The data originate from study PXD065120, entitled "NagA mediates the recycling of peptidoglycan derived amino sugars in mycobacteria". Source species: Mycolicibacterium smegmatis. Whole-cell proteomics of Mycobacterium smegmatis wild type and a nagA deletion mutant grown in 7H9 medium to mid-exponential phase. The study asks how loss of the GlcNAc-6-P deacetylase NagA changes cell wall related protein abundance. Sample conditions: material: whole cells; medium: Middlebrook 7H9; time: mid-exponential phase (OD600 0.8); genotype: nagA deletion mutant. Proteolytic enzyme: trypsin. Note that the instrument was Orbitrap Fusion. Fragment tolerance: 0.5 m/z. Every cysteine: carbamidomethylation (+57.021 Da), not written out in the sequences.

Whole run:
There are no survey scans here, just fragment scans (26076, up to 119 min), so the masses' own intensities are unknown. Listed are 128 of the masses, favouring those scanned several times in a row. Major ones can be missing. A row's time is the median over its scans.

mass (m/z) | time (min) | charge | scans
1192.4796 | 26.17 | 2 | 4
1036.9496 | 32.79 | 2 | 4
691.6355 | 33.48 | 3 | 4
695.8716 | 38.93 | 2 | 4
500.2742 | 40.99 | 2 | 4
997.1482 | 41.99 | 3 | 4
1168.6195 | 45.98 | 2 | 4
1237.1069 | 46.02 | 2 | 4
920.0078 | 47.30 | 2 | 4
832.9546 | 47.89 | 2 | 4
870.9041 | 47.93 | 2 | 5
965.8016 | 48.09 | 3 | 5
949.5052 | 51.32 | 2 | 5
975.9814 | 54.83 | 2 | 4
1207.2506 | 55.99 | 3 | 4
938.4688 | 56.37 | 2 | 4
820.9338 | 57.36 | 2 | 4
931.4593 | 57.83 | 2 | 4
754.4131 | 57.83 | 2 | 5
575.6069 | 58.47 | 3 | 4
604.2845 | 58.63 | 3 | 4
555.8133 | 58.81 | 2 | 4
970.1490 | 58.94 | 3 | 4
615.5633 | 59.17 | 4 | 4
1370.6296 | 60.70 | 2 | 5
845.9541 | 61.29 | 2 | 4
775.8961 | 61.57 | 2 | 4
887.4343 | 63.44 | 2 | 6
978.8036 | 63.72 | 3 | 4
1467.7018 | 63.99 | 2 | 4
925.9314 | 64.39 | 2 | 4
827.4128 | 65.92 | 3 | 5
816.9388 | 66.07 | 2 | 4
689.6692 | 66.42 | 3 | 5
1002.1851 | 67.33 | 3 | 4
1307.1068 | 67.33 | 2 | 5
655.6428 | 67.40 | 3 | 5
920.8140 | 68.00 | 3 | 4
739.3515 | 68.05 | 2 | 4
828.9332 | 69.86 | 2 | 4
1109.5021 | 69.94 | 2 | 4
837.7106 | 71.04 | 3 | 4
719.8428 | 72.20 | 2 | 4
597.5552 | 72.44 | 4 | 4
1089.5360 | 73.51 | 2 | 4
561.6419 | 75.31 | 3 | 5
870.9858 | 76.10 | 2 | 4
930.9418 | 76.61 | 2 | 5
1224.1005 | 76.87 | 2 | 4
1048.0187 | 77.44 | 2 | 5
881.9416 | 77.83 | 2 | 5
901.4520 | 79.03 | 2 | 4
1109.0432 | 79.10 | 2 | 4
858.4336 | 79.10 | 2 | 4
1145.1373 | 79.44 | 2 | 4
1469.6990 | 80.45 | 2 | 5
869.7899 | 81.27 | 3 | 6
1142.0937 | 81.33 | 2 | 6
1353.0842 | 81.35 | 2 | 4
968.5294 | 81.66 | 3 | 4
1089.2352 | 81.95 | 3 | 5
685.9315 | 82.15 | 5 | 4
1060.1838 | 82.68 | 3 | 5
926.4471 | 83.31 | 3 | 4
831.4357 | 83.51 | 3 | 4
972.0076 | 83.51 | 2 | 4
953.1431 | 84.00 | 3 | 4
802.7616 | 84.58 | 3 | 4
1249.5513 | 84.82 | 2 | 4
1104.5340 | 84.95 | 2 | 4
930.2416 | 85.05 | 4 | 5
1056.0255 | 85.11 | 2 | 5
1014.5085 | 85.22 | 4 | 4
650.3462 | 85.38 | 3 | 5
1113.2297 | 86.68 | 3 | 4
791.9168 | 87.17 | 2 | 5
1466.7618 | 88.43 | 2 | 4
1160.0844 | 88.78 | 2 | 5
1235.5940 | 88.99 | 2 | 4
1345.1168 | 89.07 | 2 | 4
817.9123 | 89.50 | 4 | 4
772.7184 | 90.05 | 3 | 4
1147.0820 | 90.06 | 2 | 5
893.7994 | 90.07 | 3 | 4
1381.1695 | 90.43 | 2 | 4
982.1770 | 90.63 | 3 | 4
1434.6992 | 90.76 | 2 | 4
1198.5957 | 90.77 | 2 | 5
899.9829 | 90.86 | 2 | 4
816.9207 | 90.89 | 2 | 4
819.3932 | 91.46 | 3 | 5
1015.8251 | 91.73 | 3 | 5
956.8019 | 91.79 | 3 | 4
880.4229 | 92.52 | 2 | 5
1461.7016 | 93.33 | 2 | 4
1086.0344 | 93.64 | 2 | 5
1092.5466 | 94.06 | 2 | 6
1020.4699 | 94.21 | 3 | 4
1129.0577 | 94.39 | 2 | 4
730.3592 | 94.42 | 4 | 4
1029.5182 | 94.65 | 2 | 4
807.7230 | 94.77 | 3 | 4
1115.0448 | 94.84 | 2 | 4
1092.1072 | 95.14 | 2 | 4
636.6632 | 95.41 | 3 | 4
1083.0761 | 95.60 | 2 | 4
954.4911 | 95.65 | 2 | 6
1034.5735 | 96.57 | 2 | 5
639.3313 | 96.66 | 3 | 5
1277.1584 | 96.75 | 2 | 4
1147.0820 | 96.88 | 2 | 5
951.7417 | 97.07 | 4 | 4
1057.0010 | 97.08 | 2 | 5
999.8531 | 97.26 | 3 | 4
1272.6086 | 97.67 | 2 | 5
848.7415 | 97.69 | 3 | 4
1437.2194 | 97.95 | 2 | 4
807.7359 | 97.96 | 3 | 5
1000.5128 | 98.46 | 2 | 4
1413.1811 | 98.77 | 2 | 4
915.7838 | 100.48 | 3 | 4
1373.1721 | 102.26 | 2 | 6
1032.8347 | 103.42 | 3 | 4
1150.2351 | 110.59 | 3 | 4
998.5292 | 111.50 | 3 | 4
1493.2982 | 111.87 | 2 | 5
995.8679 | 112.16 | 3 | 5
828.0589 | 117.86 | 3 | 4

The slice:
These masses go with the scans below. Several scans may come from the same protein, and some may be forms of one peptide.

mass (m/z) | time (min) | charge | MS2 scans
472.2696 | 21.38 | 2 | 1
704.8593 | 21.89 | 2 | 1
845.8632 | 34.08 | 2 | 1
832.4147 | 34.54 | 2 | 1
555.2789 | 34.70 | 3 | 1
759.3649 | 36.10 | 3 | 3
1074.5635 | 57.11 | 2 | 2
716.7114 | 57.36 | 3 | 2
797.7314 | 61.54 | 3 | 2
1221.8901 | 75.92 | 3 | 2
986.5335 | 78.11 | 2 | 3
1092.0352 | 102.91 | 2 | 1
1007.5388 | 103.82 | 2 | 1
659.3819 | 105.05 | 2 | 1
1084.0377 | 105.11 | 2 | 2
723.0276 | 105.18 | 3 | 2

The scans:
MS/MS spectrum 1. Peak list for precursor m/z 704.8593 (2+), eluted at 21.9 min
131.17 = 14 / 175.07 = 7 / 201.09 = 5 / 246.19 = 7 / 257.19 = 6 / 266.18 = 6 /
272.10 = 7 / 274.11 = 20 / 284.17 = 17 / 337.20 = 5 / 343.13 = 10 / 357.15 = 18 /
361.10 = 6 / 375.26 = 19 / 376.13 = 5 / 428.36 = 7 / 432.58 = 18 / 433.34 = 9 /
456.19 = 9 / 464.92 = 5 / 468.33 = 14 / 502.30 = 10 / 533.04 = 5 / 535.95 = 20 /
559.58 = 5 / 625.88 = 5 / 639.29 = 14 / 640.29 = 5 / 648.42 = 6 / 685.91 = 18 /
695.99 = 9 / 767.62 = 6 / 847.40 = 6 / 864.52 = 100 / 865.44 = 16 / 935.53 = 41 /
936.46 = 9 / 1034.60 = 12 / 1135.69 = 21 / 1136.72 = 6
Sequence: LCTVAPQHANAAR
Probability correct: 0.99
From: Adenosylmethionine--8-amino-7-oxononanoate transaminase (MSMEG_2450, A0QV52)
Fragment assignments:
mz,ion
175.07,y1
502.30,y5
639.29,y6
864.52,y8
935.53,y9
468.33,y9^2
1034.60,y10
1135.69,y11
648.42,y12^2
274.11,b2
375.26,b3
847.40,y8-NH3
257.19,b2-NH3
357.15,b3-H2O
456.19,b4-H2O
695.99,precursor-H2O^2
376.13,b3+i
640.29,y6+i
865.44,y8+i
936.46,y9+i
1136.72,y11+i

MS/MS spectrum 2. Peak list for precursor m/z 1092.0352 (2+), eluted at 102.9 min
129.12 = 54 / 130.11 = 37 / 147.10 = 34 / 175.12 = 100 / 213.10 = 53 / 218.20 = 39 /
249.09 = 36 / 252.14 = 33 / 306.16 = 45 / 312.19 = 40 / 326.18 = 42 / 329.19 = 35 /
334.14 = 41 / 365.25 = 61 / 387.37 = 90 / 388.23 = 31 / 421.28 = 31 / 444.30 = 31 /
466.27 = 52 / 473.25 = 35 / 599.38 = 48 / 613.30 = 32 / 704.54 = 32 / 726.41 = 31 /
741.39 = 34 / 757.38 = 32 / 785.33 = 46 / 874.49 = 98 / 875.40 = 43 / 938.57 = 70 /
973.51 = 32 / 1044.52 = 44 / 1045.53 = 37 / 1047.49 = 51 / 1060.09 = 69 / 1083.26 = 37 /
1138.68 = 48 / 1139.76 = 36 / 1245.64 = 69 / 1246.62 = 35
Sequence: WFSINHFDVVPDLM[Oxidation]TFAK
Probability correct: 0.99
From: Adenosylmethionine--8-amino-7-oxononanoate transaminase (MSMEG_2450, A0QV52)
Fragment assignments:
mz,ion
147.10,y1
218.20,y2
365.25,y3
466.27,y4
613.30,y5
726.41,y6
938.57,y8
334.14,b2
421.28,b3
785.33,b6
1047.49,b8
1245.64,b10
129.12,y1-H2O
306.16,a2
757.38,a6
1083.26,precursor-H2O^2
1246.62,b10+i

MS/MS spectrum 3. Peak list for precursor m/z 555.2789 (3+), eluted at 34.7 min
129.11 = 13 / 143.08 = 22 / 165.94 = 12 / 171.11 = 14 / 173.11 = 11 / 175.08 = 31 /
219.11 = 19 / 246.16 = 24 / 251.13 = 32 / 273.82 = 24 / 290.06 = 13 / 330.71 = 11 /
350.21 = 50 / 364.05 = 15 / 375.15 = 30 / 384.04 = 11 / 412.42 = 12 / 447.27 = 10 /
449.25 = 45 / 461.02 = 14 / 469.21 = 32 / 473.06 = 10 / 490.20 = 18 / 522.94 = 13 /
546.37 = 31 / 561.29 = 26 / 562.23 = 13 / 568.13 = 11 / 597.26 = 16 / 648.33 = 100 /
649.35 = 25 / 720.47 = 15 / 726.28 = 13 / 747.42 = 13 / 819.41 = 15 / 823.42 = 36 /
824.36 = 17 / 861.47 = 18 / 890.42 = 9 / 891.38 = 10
Sequence: IHVVPPCNVSADEAR
Probability correct: 0.99
From: Adenosylmethionine--8-amino-7-oxononanoate transaminase (MSMEG_2450, A0QV52)
Fragment assignments:
mz,ion
175.08,y1
246.16,y2
375.15,y3
490.20,y4
561.29,y5
648.33,y6
747.42,y7
861.47,y8
251.13,b2
350.21,b3
449.25,b4
546.37,b5
273.82,b5^2
649.35,y6+i

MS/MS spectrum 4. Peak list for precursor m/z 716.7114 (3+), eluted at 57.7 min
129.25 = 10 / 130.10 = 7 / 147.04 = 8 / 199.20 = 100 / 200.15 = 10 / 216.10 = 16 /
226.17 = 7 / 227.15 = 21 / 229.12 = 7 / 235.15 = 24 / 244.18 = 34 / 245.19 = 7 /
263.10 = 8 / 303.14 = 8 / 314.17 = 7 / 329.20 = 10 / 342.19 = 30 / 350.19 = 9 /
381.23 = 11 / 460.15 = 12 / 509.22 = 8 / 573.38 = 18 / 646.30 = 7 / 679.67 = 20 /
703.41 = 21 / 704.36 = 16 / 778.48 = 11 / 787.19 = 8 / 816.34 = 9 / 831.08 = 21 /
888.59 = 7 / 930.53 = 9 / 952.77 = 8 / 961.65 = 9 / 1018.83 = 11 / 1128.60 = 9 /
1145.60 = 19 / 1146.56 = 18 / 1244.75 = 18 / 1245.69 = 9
Sequence: LLDFSSQLVNTNIGHQHPK
Probability correct: 0.99
From: Adenosylmethionine--8-amino-7-oxononanoate transaminase (MSMEG_2450, A0QV52)
Fragment assignments:
mz,ion
147.04,y1
244.18,y2
381.23,y3
509.22,y4
646.30,y5
703.41,y6
816.34,y7
930.53,y8
1145.60,y10
573.38,y10^2
1244.75,y11
679.67,y12^2
787.19,y14^2
961.65,y17^2
227.15,b2
342.19,b3
226.17,y2-H2O
1128.60,y10-NH3
199.20,a2
314.17,a3
1245.69,y11+i

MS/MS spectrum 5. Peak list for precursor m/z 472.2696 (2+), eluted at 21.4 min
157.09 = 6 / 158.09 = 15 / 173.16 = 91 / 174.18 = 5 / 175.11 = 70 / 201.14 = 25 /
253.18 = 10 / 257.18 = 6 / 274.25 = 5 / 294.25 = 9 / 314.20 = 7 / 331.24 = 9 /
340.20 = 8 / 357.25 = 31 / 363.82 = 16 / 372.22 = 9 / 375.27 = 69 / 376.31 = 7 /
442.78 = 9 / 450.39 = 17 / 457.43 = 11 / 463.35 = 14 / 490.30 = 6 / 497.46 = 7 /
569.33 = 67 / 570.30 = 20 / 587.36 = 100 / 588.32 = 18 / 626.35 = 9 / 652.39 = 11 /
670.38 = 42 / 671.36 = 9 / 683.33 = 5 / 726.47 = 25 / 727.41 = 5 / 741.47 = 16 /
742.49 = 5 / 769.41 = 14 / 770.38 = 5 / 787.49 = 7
Sequence: SLRPDTVR
Probability correct: 0.99
From: 4,4'-diaponeurosporenoate glycosyltransferase (MSMEG_1097, A0QRF4)
Fragment assignments:
mz,ion
175.11,y1
274.25,y2
375.27,y3
490.30,y4
587.36,y5
294.25,y5^2
372.22,y6^2
201.14,b2
357.25,b3
569.33,b5
670.38,b6
769.41,b7
157.09,y1-H2O
158.09,y1-NH3
257.18,y2-NH3
726.47,y6-NH3
340.20,b3-NH3
652.39,b6-H2O
173.16,a2
741.47,a7
463.35,precursor-H2O^2
376.31,y3+i
588.32,y5+i
671.36,b6+i
727.41,y6-NH3+i
770.38,b7+i

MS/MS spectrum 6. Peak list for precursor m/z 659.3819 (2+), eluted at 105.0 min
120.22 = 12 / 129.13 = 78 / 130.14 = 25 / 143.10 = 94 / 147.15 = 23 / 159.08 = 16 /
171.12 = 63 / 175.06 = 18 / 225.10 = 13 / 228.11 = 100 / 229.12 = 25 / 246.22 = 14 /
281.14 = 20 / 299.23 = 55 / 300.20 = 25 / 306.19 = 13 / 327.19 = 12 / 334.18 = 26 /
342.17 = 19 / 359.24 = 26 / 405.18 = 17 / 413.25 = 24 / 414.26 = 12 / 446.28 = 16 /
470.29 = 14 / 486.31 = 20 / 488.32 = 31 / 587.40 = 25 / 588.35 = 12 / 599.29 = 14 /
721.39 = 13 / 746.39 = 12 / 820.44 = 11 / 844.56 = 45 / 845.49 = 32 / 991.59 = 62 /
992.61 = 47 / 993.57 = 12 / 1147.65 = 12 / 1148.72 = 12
Sequence: GLGVFWAVELVK
Probability correct: 0.99
From: Adenosylmethionine--8-amino-7-oxononanoate transaminase (MSMEG_2450, A0QV52)
Fragment assignments:
mz,ion
147.15,y1
246.22,y2
359.24,y3
488.32,y4
587.40,y5
844.56,y7
991.59,y8
1147.65,y10
171.12,b2
228.11,b3
327.19,b4
129.13,y1-H2O
342.17,y3-NH3
470.29,y4-H2O
143.10,a2
299.23,a4
446.28,a5
120.22,immonium F
159.08,immonium W
588.35,y5+i
992.61,y8+i

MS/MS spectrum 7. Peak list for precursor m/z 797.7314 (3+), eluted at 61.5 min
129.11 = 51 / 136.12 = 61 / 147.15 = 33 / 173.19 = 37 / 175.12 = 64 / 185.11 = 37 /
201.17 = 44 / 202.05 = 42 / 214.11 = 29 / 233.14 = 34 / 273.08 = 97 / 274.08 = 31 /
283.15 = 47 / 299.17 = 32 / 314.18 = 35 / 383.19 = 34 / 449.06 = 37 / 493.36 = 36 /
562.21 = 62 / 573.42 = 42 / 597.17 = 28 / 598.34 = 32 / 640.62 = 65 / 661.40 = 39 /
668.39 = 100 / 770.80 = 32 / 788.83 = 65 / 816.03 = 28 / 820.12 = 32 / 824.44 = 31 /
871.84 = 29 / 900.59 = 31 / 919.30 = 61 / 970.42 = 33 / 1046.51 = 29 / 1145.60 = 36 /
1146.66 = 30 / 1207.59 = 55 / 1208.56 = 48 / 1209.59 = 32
Sequence: TREPLAPYGSSSPAMNAVIAACK
Probability correct: 0.90
From: Adenosylmethionine--8-amino-7-oxononanoate transaminase (MSMEG_2450, A0QV52)
Fragment assignments:
mz,ion
147.15,y1
562.21,y5
661.40,y6
573.42,y11^2
597.17,b5
299.17,b5^2
668.39,b6
383.19,b7^2
493.36,b9^2
129.11,y1-H2O
1145.60,y11 or y22^2
136.12,immonium Y

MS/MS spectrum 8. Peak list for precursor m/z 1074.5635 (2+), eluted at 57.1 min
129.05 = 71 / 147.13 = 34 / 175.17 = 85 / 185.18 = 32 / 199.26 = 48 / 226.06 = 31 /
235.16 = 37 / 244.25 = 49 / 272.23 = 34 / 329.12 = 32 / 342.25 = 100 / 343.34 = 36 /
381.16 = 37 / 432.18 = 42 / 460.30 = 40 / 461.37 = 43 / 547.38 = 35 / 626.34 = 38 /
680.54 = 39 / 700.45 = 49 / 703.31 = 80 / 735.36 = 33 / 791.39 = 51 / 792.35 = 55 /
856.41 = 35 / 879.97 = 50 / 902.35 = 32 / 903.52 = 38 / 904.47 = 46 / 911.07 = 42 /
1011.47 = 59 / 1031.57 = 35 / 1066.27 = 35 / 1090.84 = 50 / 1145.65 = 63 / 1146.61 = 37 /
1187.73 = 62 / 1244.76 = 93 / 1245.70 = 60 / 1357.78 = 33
Same neutral mass as scan 4, in a different charge state. The peaks in common include that scan's b3, y1, y2, y3, y6, y10 and y11.
Sequence: LLDFSSQLVNTNIGHQHPK
Probability correct: 0.99
From: Adenosylmethionine--8-amino-7-oxononanoate transaminase (MSMEG_2450, A0QV52)
Fragment assignments:
mz,ion
147.13,y1
244.25,y2
381.16,y3
703.31,y6
1031.57,y9
1145.65,y10
1244.76,y11
1357.78,y12
342.25,b3
791.39,b7
904.47,b8
129.05,y1-H2O
199.26,a2
1146.61,y10+i
1245.70,y11+i

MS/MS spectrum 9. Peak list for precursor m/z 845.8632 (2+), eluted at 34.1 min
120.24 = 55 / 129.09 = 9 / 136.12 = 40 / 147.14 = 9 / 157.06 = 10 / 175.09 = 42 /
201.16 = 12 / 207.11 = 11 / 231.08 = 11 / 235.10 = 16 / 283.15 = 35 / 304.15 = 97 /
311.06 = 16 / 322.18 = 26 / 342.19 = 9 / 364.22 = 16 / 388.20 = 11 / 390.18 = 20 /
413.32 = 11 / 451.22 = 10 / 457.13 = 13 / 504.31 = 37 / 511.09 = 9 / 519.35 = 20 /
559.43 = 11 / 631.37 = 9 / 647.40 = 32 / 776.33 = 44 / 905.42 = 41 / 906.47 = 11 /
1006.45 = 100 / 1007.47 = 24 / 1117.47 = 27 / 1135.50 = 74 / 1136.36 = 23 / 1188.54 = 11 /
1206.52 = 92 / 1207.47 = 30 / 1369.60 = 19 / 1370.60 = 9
Sequence: SSFYAETEEQESQR
Probability correct: 0.99
From: Adenosylmethionine--8-amino-7-oxononanoate transaminase (MSMEG_2450, A0QV52)
Fragment assignments:
mz,ion
390.18,y3
519.35,y4
647.40,y5
776.33,y6
905.42,y7
1006.45,y8
1135.50,y9
1206.52,y10
1369.60,y11
322.18,b3
1117.47,y9-H2O
559.43,y9-H2O^2
1188.54,y10-H2O
157.06,b2-H2O
304.15,b3-H2O
147.14,a2
457.13,a4
175.09,y1 or b2
120.24,immonium F
136.12,immonium Y
906.47,y7+i
1007.47,y8+i
1136.36,y9+i
1207.47,y10+i

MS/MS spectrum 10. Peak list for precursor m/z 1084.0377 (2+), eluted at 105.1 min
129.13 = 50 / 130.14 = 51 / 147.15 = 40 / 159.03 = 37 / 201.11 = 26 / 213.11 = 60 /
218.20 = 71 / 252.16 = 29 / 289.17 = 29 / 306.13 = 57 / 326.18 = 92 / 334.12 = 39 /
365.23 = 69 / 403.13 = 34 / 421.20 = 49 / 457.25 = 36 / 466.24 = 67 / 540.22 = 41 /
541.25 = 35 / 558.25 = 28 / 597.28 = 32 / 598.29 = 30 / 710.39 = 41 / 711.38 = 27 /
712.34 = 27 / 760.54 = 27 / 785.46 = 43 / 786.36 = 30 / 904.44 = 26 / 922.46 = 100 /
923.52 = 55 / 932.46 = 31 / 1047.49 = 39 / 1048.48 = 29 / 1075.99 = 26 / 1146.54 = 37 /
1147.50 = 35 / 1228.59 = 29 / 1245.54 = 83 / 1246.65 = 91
Compared with scan 2, the neutral mass is about 15.99 Da lighter. The peaks in common include that scan's b3, b6, b8, b10, y1, y2, y3 and y4. Shifted by that mass: that scan's y5 to 597.28, y6 to 710.39, y8 to 922.46.
Sequence: WFSINHFDVVPDLMTFAK
Probability correct: 0.99
From: Adenosylmethionine--8-amino-7-oxononanoate transaminase (MSMEG_2450, A0QV52)
Fragment assignments:
mz,ion
147.15,y1
218.20,y2
365.23,y3
466.24,y4
597.28,y5
710.39,y6
922.46,y8
760.54,y13^2
334.12,b2
421.20,b3
785.46,b6
932.46,b7
1047.49,b8
1146.54,b9
1245.54,b10
129.13,y1-H2O
201.11,y2-NH3
403.13,b3-H2O
1228.59,b10-NH3
306.13,a2
904.44,a7 or y8-H2O
1075.99,precursor-NH3^2
923.52,y8+i
1048.48,b8+i

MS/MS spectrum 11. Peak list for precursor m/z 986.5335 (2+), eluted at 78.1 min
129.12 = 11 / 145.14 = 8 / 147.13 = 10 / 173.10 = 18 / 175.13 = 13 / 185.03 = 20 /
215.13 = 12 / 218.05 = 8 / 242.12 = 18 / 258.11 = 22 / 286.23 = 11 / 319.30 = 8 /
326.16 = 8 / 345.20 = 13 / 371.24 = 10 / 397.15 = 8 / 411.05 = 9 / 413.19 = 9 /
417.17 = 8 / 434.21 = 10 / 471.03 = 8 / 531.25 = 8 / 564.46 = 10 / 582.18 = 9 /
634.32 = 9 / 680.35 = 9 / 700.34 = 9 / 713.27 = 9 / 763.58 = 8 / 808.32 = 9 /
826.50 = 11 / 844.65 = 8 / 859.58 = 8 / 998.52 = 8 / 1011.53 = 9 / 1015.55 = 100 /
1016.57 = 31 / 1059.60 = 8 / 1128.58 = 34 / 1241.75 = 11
Sequence: TAIQESTLLPNGLTVDTAK
Probability correct: 0.99
From: Adenosylmethionine--8-amino-7-oxononanoate transaminase (MSMEG_2450, A0QV52)
Fragment assignments:
mz,ion
147.13,y1
218.05,y2
319.30,y3
434.21,y4
634.32,y6
1015.55,y10
1128.58,y11
1241.75,y12
173.10,b2
286.23,b3
129.12,y1-H2O
417.17,y4-NH3
998.52,y10-NH3
397.15,b4-NH3
713.27,b7-H2O
826.50,b8-H2O
145.14,a2
258.11,a3
1016.57,y10+i

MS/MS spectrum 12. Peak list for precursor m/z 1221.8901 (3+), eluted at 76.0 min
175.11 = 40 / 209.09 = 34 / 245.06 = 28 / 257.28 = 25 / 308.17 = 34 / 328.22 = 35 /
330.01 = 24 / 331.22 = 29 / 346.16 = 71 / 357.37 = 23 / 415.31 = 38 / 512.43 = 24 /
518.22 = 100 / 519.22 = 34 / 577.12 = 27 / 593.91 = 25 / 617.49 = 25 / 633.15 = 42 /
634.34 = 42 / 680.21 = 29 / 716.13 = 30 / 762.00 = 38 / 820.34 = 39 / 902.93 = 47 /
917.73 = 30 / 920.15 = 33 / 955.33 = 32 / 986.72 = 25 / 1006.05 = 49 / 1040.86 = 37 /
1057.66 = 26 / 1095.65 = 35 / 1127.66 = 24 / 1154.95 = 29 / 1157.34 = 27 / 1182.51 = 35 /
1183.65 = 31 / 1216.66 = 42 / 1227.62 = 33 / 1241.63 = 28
Sequence: AHVFHSWSAQEEISPM[Oxidation]TVTAAQGSYLWDGDGNR
Probability correct: 0.90
From: Adenosylmethionine--8-amino-7-oxononanoate transaminase (MSMEG_2450, A0QV52)
Fragment assignments:
mz,ion
175.11,y1
346.16,y3
518.22,y5
633.15,y6
1095.65,y9
1182.51,y10
209.09,b2
308.17,b3
512.43,b9^2
762.00,b13^2
1241.63,b23^2
328.22,y3-H2O
331.22,b6-H2O^2
519.22,y5+i
1183.65,y10+i

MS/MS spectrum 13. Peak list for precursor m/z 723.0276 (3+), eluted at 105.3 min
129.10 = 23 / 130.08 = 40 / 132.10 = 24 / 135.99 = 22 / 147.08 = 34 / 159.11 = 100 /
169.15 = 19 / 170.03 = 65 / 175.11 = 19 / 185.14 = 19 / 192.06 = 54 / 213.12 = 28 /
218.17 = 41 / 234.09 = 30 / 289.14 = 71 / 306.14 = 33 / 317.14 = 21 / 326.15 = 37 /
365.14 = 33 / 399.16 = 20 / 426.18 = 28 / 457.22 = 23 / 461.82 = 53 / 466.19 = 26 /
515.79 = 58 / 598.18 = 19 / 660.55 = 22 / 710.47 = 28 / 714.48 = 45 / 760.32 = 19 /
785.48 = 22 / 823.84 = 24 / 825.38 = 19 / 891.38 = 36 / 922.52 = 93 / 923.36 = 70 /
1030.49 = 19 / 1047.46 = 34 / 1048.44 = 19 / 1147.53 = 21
The same neutral mass as scan 10, at another charge and at about the same time. The peaks in common include scan 10's b8, y1, y2, y3, y4, y6, y8 and y13^2.
Sequence: WFSINHFDVVPDLMTFAK
Probability correct: 0.99
From: Adenosylmethionine--8-amino-7-oxononanoate transaminase (MSMEG_2450, A0QV52)
Fragment assignments:
mz,ion
147.08,y1
218.17,y2
365.14,y3
466.19,y4
710.47,y6
825.38,y7
922.52,y8
461.82,y8^2
760.32,y13^2
785.48,b6
1047.46,b8
129.10,y1-H2O
1030.49,b8-NH3
306.14,a2
159.11,immonium W
1048.44,b8+i

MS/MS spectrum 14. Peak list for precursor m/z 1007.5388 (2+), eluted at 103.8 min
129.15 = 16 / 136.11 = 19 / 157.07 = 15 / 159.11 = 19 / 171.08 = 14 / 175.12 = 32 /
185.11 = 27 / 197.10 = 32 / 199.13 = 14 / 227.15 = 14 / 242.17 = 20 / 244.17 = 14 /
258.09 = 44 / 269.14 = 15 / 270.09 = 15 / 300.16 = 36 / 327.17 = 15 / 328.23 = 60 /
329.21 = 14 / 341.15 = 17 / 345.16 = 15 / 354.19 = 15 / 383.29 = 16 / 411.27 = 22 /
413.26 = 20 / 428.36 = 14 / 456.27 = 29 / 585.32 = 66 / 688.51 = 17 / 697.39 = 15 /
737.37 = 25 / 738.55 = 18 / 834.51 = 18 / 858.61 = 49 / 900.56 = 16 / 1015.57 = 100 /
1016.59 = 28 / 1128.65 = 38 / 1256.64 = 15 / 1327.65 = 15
Relative to scan 11, the neutral mass is about 42.01 Da heavier. Shared peaks include scan 11's y10 and y11. Shifted by that mass: scan 11's b3 to 328.23.
Sequence: [Acetyl]-TAIQESTLLPNGLTVDTAK
Probability correct: 0.90
From: Adenosylmethionine--8-amino-7-oxononanoate transaminase (MSMEG_2450, A0QV52)
Fragment assignments:
mz,ion
1015.57,y10
1128.65,y11
328.23,b3
456.27,b4
585.32,b5
129.15,y1-H2O
197.10,b2-H2O
300.16,a3
428.36,a4
900.56,y17^2 or y9-H2O
1016.59,y10+i

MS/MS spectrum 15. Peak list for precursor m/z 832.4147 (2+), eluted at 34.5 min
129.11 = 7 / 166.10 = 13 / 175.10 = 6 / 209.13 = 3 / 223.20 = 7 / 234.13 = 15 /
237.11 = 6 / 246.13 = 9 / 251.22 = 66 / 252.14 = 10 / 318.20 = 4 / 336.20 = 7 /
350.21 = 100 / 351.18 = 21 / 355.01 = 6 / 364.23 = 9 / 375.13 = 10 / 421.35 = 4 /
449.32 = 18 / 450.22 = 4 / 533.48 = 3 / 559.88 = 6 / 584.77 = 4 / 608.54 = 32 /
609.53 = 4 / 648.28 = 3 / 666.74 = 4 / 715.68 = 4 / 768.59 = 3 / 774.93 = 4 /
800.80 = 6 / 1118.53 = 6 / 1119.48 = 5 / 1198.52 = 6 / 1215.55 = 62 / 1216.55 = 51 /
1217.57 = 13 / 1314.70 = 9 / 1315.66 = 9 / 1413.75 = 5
Same neutral mass as scan 3, in a different charge state and at about the same time. The peaks in common include scan 3's b2, b3, b4, y1, y2, y3 and y6.
Sequence: IHVVPPCNVSADEAR
Probability correct: 0.99
From: Adenosylmethionine--8-amino-7-oxononanoate transaminase (MSMEG_2450, A0QV52)
Fragment assignments:
mz,ion
175.10,y1
246.13,y2
375.13,y3
648.28,y6
1118.53,y10
559.88,y10^2
1215.55,y11
608.54,y11^2
1314.70,y12
1413.75,y13
251.22,b2
350.21,b3
449.32,b4
1198.52,y11-NH3
234.13,b2-NH3
223.20,a2
421.35,a4
351.18,b3+i
450.22,b4+i
1216.55,y11+i
1315.66,y12+i

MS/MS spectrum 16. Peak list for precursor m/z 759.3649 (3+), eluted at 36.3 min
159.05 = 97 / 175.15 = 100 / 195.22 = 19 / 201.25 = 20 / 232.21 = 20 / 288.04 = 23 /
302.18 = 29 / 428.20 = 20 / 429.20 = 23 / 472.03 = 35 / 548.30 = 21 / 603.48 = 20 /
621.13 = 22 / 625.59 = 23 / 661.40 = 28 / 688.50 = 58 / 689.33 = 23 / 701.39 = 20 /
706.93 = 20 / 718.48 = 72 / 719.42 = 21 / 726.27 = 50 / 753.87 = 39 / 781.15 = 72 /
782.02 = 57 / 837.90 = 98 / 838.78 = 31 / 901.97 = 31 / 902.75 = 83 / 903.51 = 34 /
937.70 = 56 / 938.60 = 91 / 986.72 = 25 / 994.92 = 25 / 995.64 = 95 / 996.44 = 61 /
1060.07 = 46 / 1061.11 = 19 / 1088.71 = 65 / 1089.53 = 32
Sequence: TGEDAELADRFESHGLHVHR
Probability correct: 0.99
From: 4,4'-diaponeurosporenoate glycosyltransferase (MSMEG_1097, A0QRF4)
Fragment assignments:
mz,ion
175.15,y1
548.30,y4
661.40,y5
718.48,y6
428.20,y7^2
472.03,y8^2
781.15,y13^2
837.90,y14^2
901.97,y15^2
937.70,y16^2
625.59,y16^3
994.92,y17^2
706.93,y18^3
159.05,b2
288.04,b3
302.18,b6^2
603.48,b11^2
701.39,y6-NH3 or b19^3
719.42,y6+i

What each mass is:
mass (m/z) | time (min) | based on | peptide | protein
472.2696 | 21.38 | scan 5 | SLRPDTVR | 4,4'-diaponeurosporenoate glycosyltransferase (A0QRF4)
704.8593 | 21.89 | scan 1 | LCTVAPQHANAAR | Adenosylmethionine--8-amino-7-oxononanoate transaminase (A0QV52)
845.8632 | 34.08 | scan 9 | SSFYAETEEQESQR | Adenosylmethionine--8-amino-7-oxononanoate transaminase (A0QV52)
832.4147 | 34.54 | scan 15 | IHVVPPCNVSADEAR | Adenosylmethionine--8-amino-7-oxononanoate transaminase (A0QV52)
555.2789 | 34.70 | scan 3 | IHVVPPCNVSADEAR | Adenosylmethionine--8-amino-7-oxononanoate transaminase (A0QV52)
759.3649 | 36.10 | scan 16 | TGEDAELADRFESHGLHVHR | 4,4'-diaponeurosporenoate glycosyltransferase (A0QRF4)
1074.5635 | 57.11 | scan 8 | LLDFSSQLVNTNIGHQHPK | Adenosylmethionine--8-amino-7-oxononanoate transaminase (A0QV52)
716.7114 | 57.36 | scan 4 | LLDFSSQLVNTNIGHQHPK | Adenosylmethionine--8-amino-7-oxononanoate transaminase (A0QV52)
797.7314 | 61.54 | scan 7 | TREPLAPYGSSSPAMNAVIAACK | Adenosylmethionine--8-amino-7-oxononanoate transaminase (A0QV52)
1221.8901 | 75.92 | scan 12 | AHVFHSWSAQEEISPM[Oxidation]TVTAAQGSYLWDGDGNR | Adenosylmethionine--8-amino-7-oxononanoate transaminase (A0QV52)
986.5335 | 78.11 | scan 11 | TAIQESTLLPNGLTVDTAK | Adenosylmethionine--8-amino-7-oxononanoate transaminase (A0QV52)
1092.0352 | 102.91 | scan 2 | WFSINHFDVVPDLM[Oxidation]TFAK | Adenosylmethionine--8-amino-7-oxononanoate transaminase (A0QV52)
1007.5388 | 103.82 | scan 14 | [Acetyl]-TAIQESTLLPNGLTVDTAK | Adenosylmethionine--8-amino-7-oxononanoate transaminase (A0QV52)
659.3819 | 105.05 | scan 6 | GLGVFWAVELVK | Adenosylmethionine--8-amino-7-oxononanoate transaminase (A0QV52)
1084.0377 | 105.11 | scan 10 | WFSINHFDVVPDLMTFAK | Adenosylmethionine--8-amino-7-oxononanoate transaminase (A0QV52)
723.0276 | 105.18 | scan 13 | WFSINHFDVVPDLMTFAK | Adenosylmethionine--8-amino-7-oxononanoate transaminase (A0QV52)

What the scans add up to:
- Scans 1, 2, 3, 4, 6, 7, 8, 9, 10, 11, 12, 13, 14 and 15: 9 peptides of Adenosylmethionine--8-amino-7-oxononanoate transaminase (MSMEG_2450, A0QV52). These scans cover residues 2-20, 32-83, 95-107, 195-208, 276-293, 379-390, 394-416 and 429-443 of its 461 residues.
- Scans 5 and 16: 2 peptides of 4,4'-diaponeurosporenoate glycosyltransferase (MSMEG_1097, A0QRF4). These scans cover residues 87-94 and 168-187 of its 227 residues.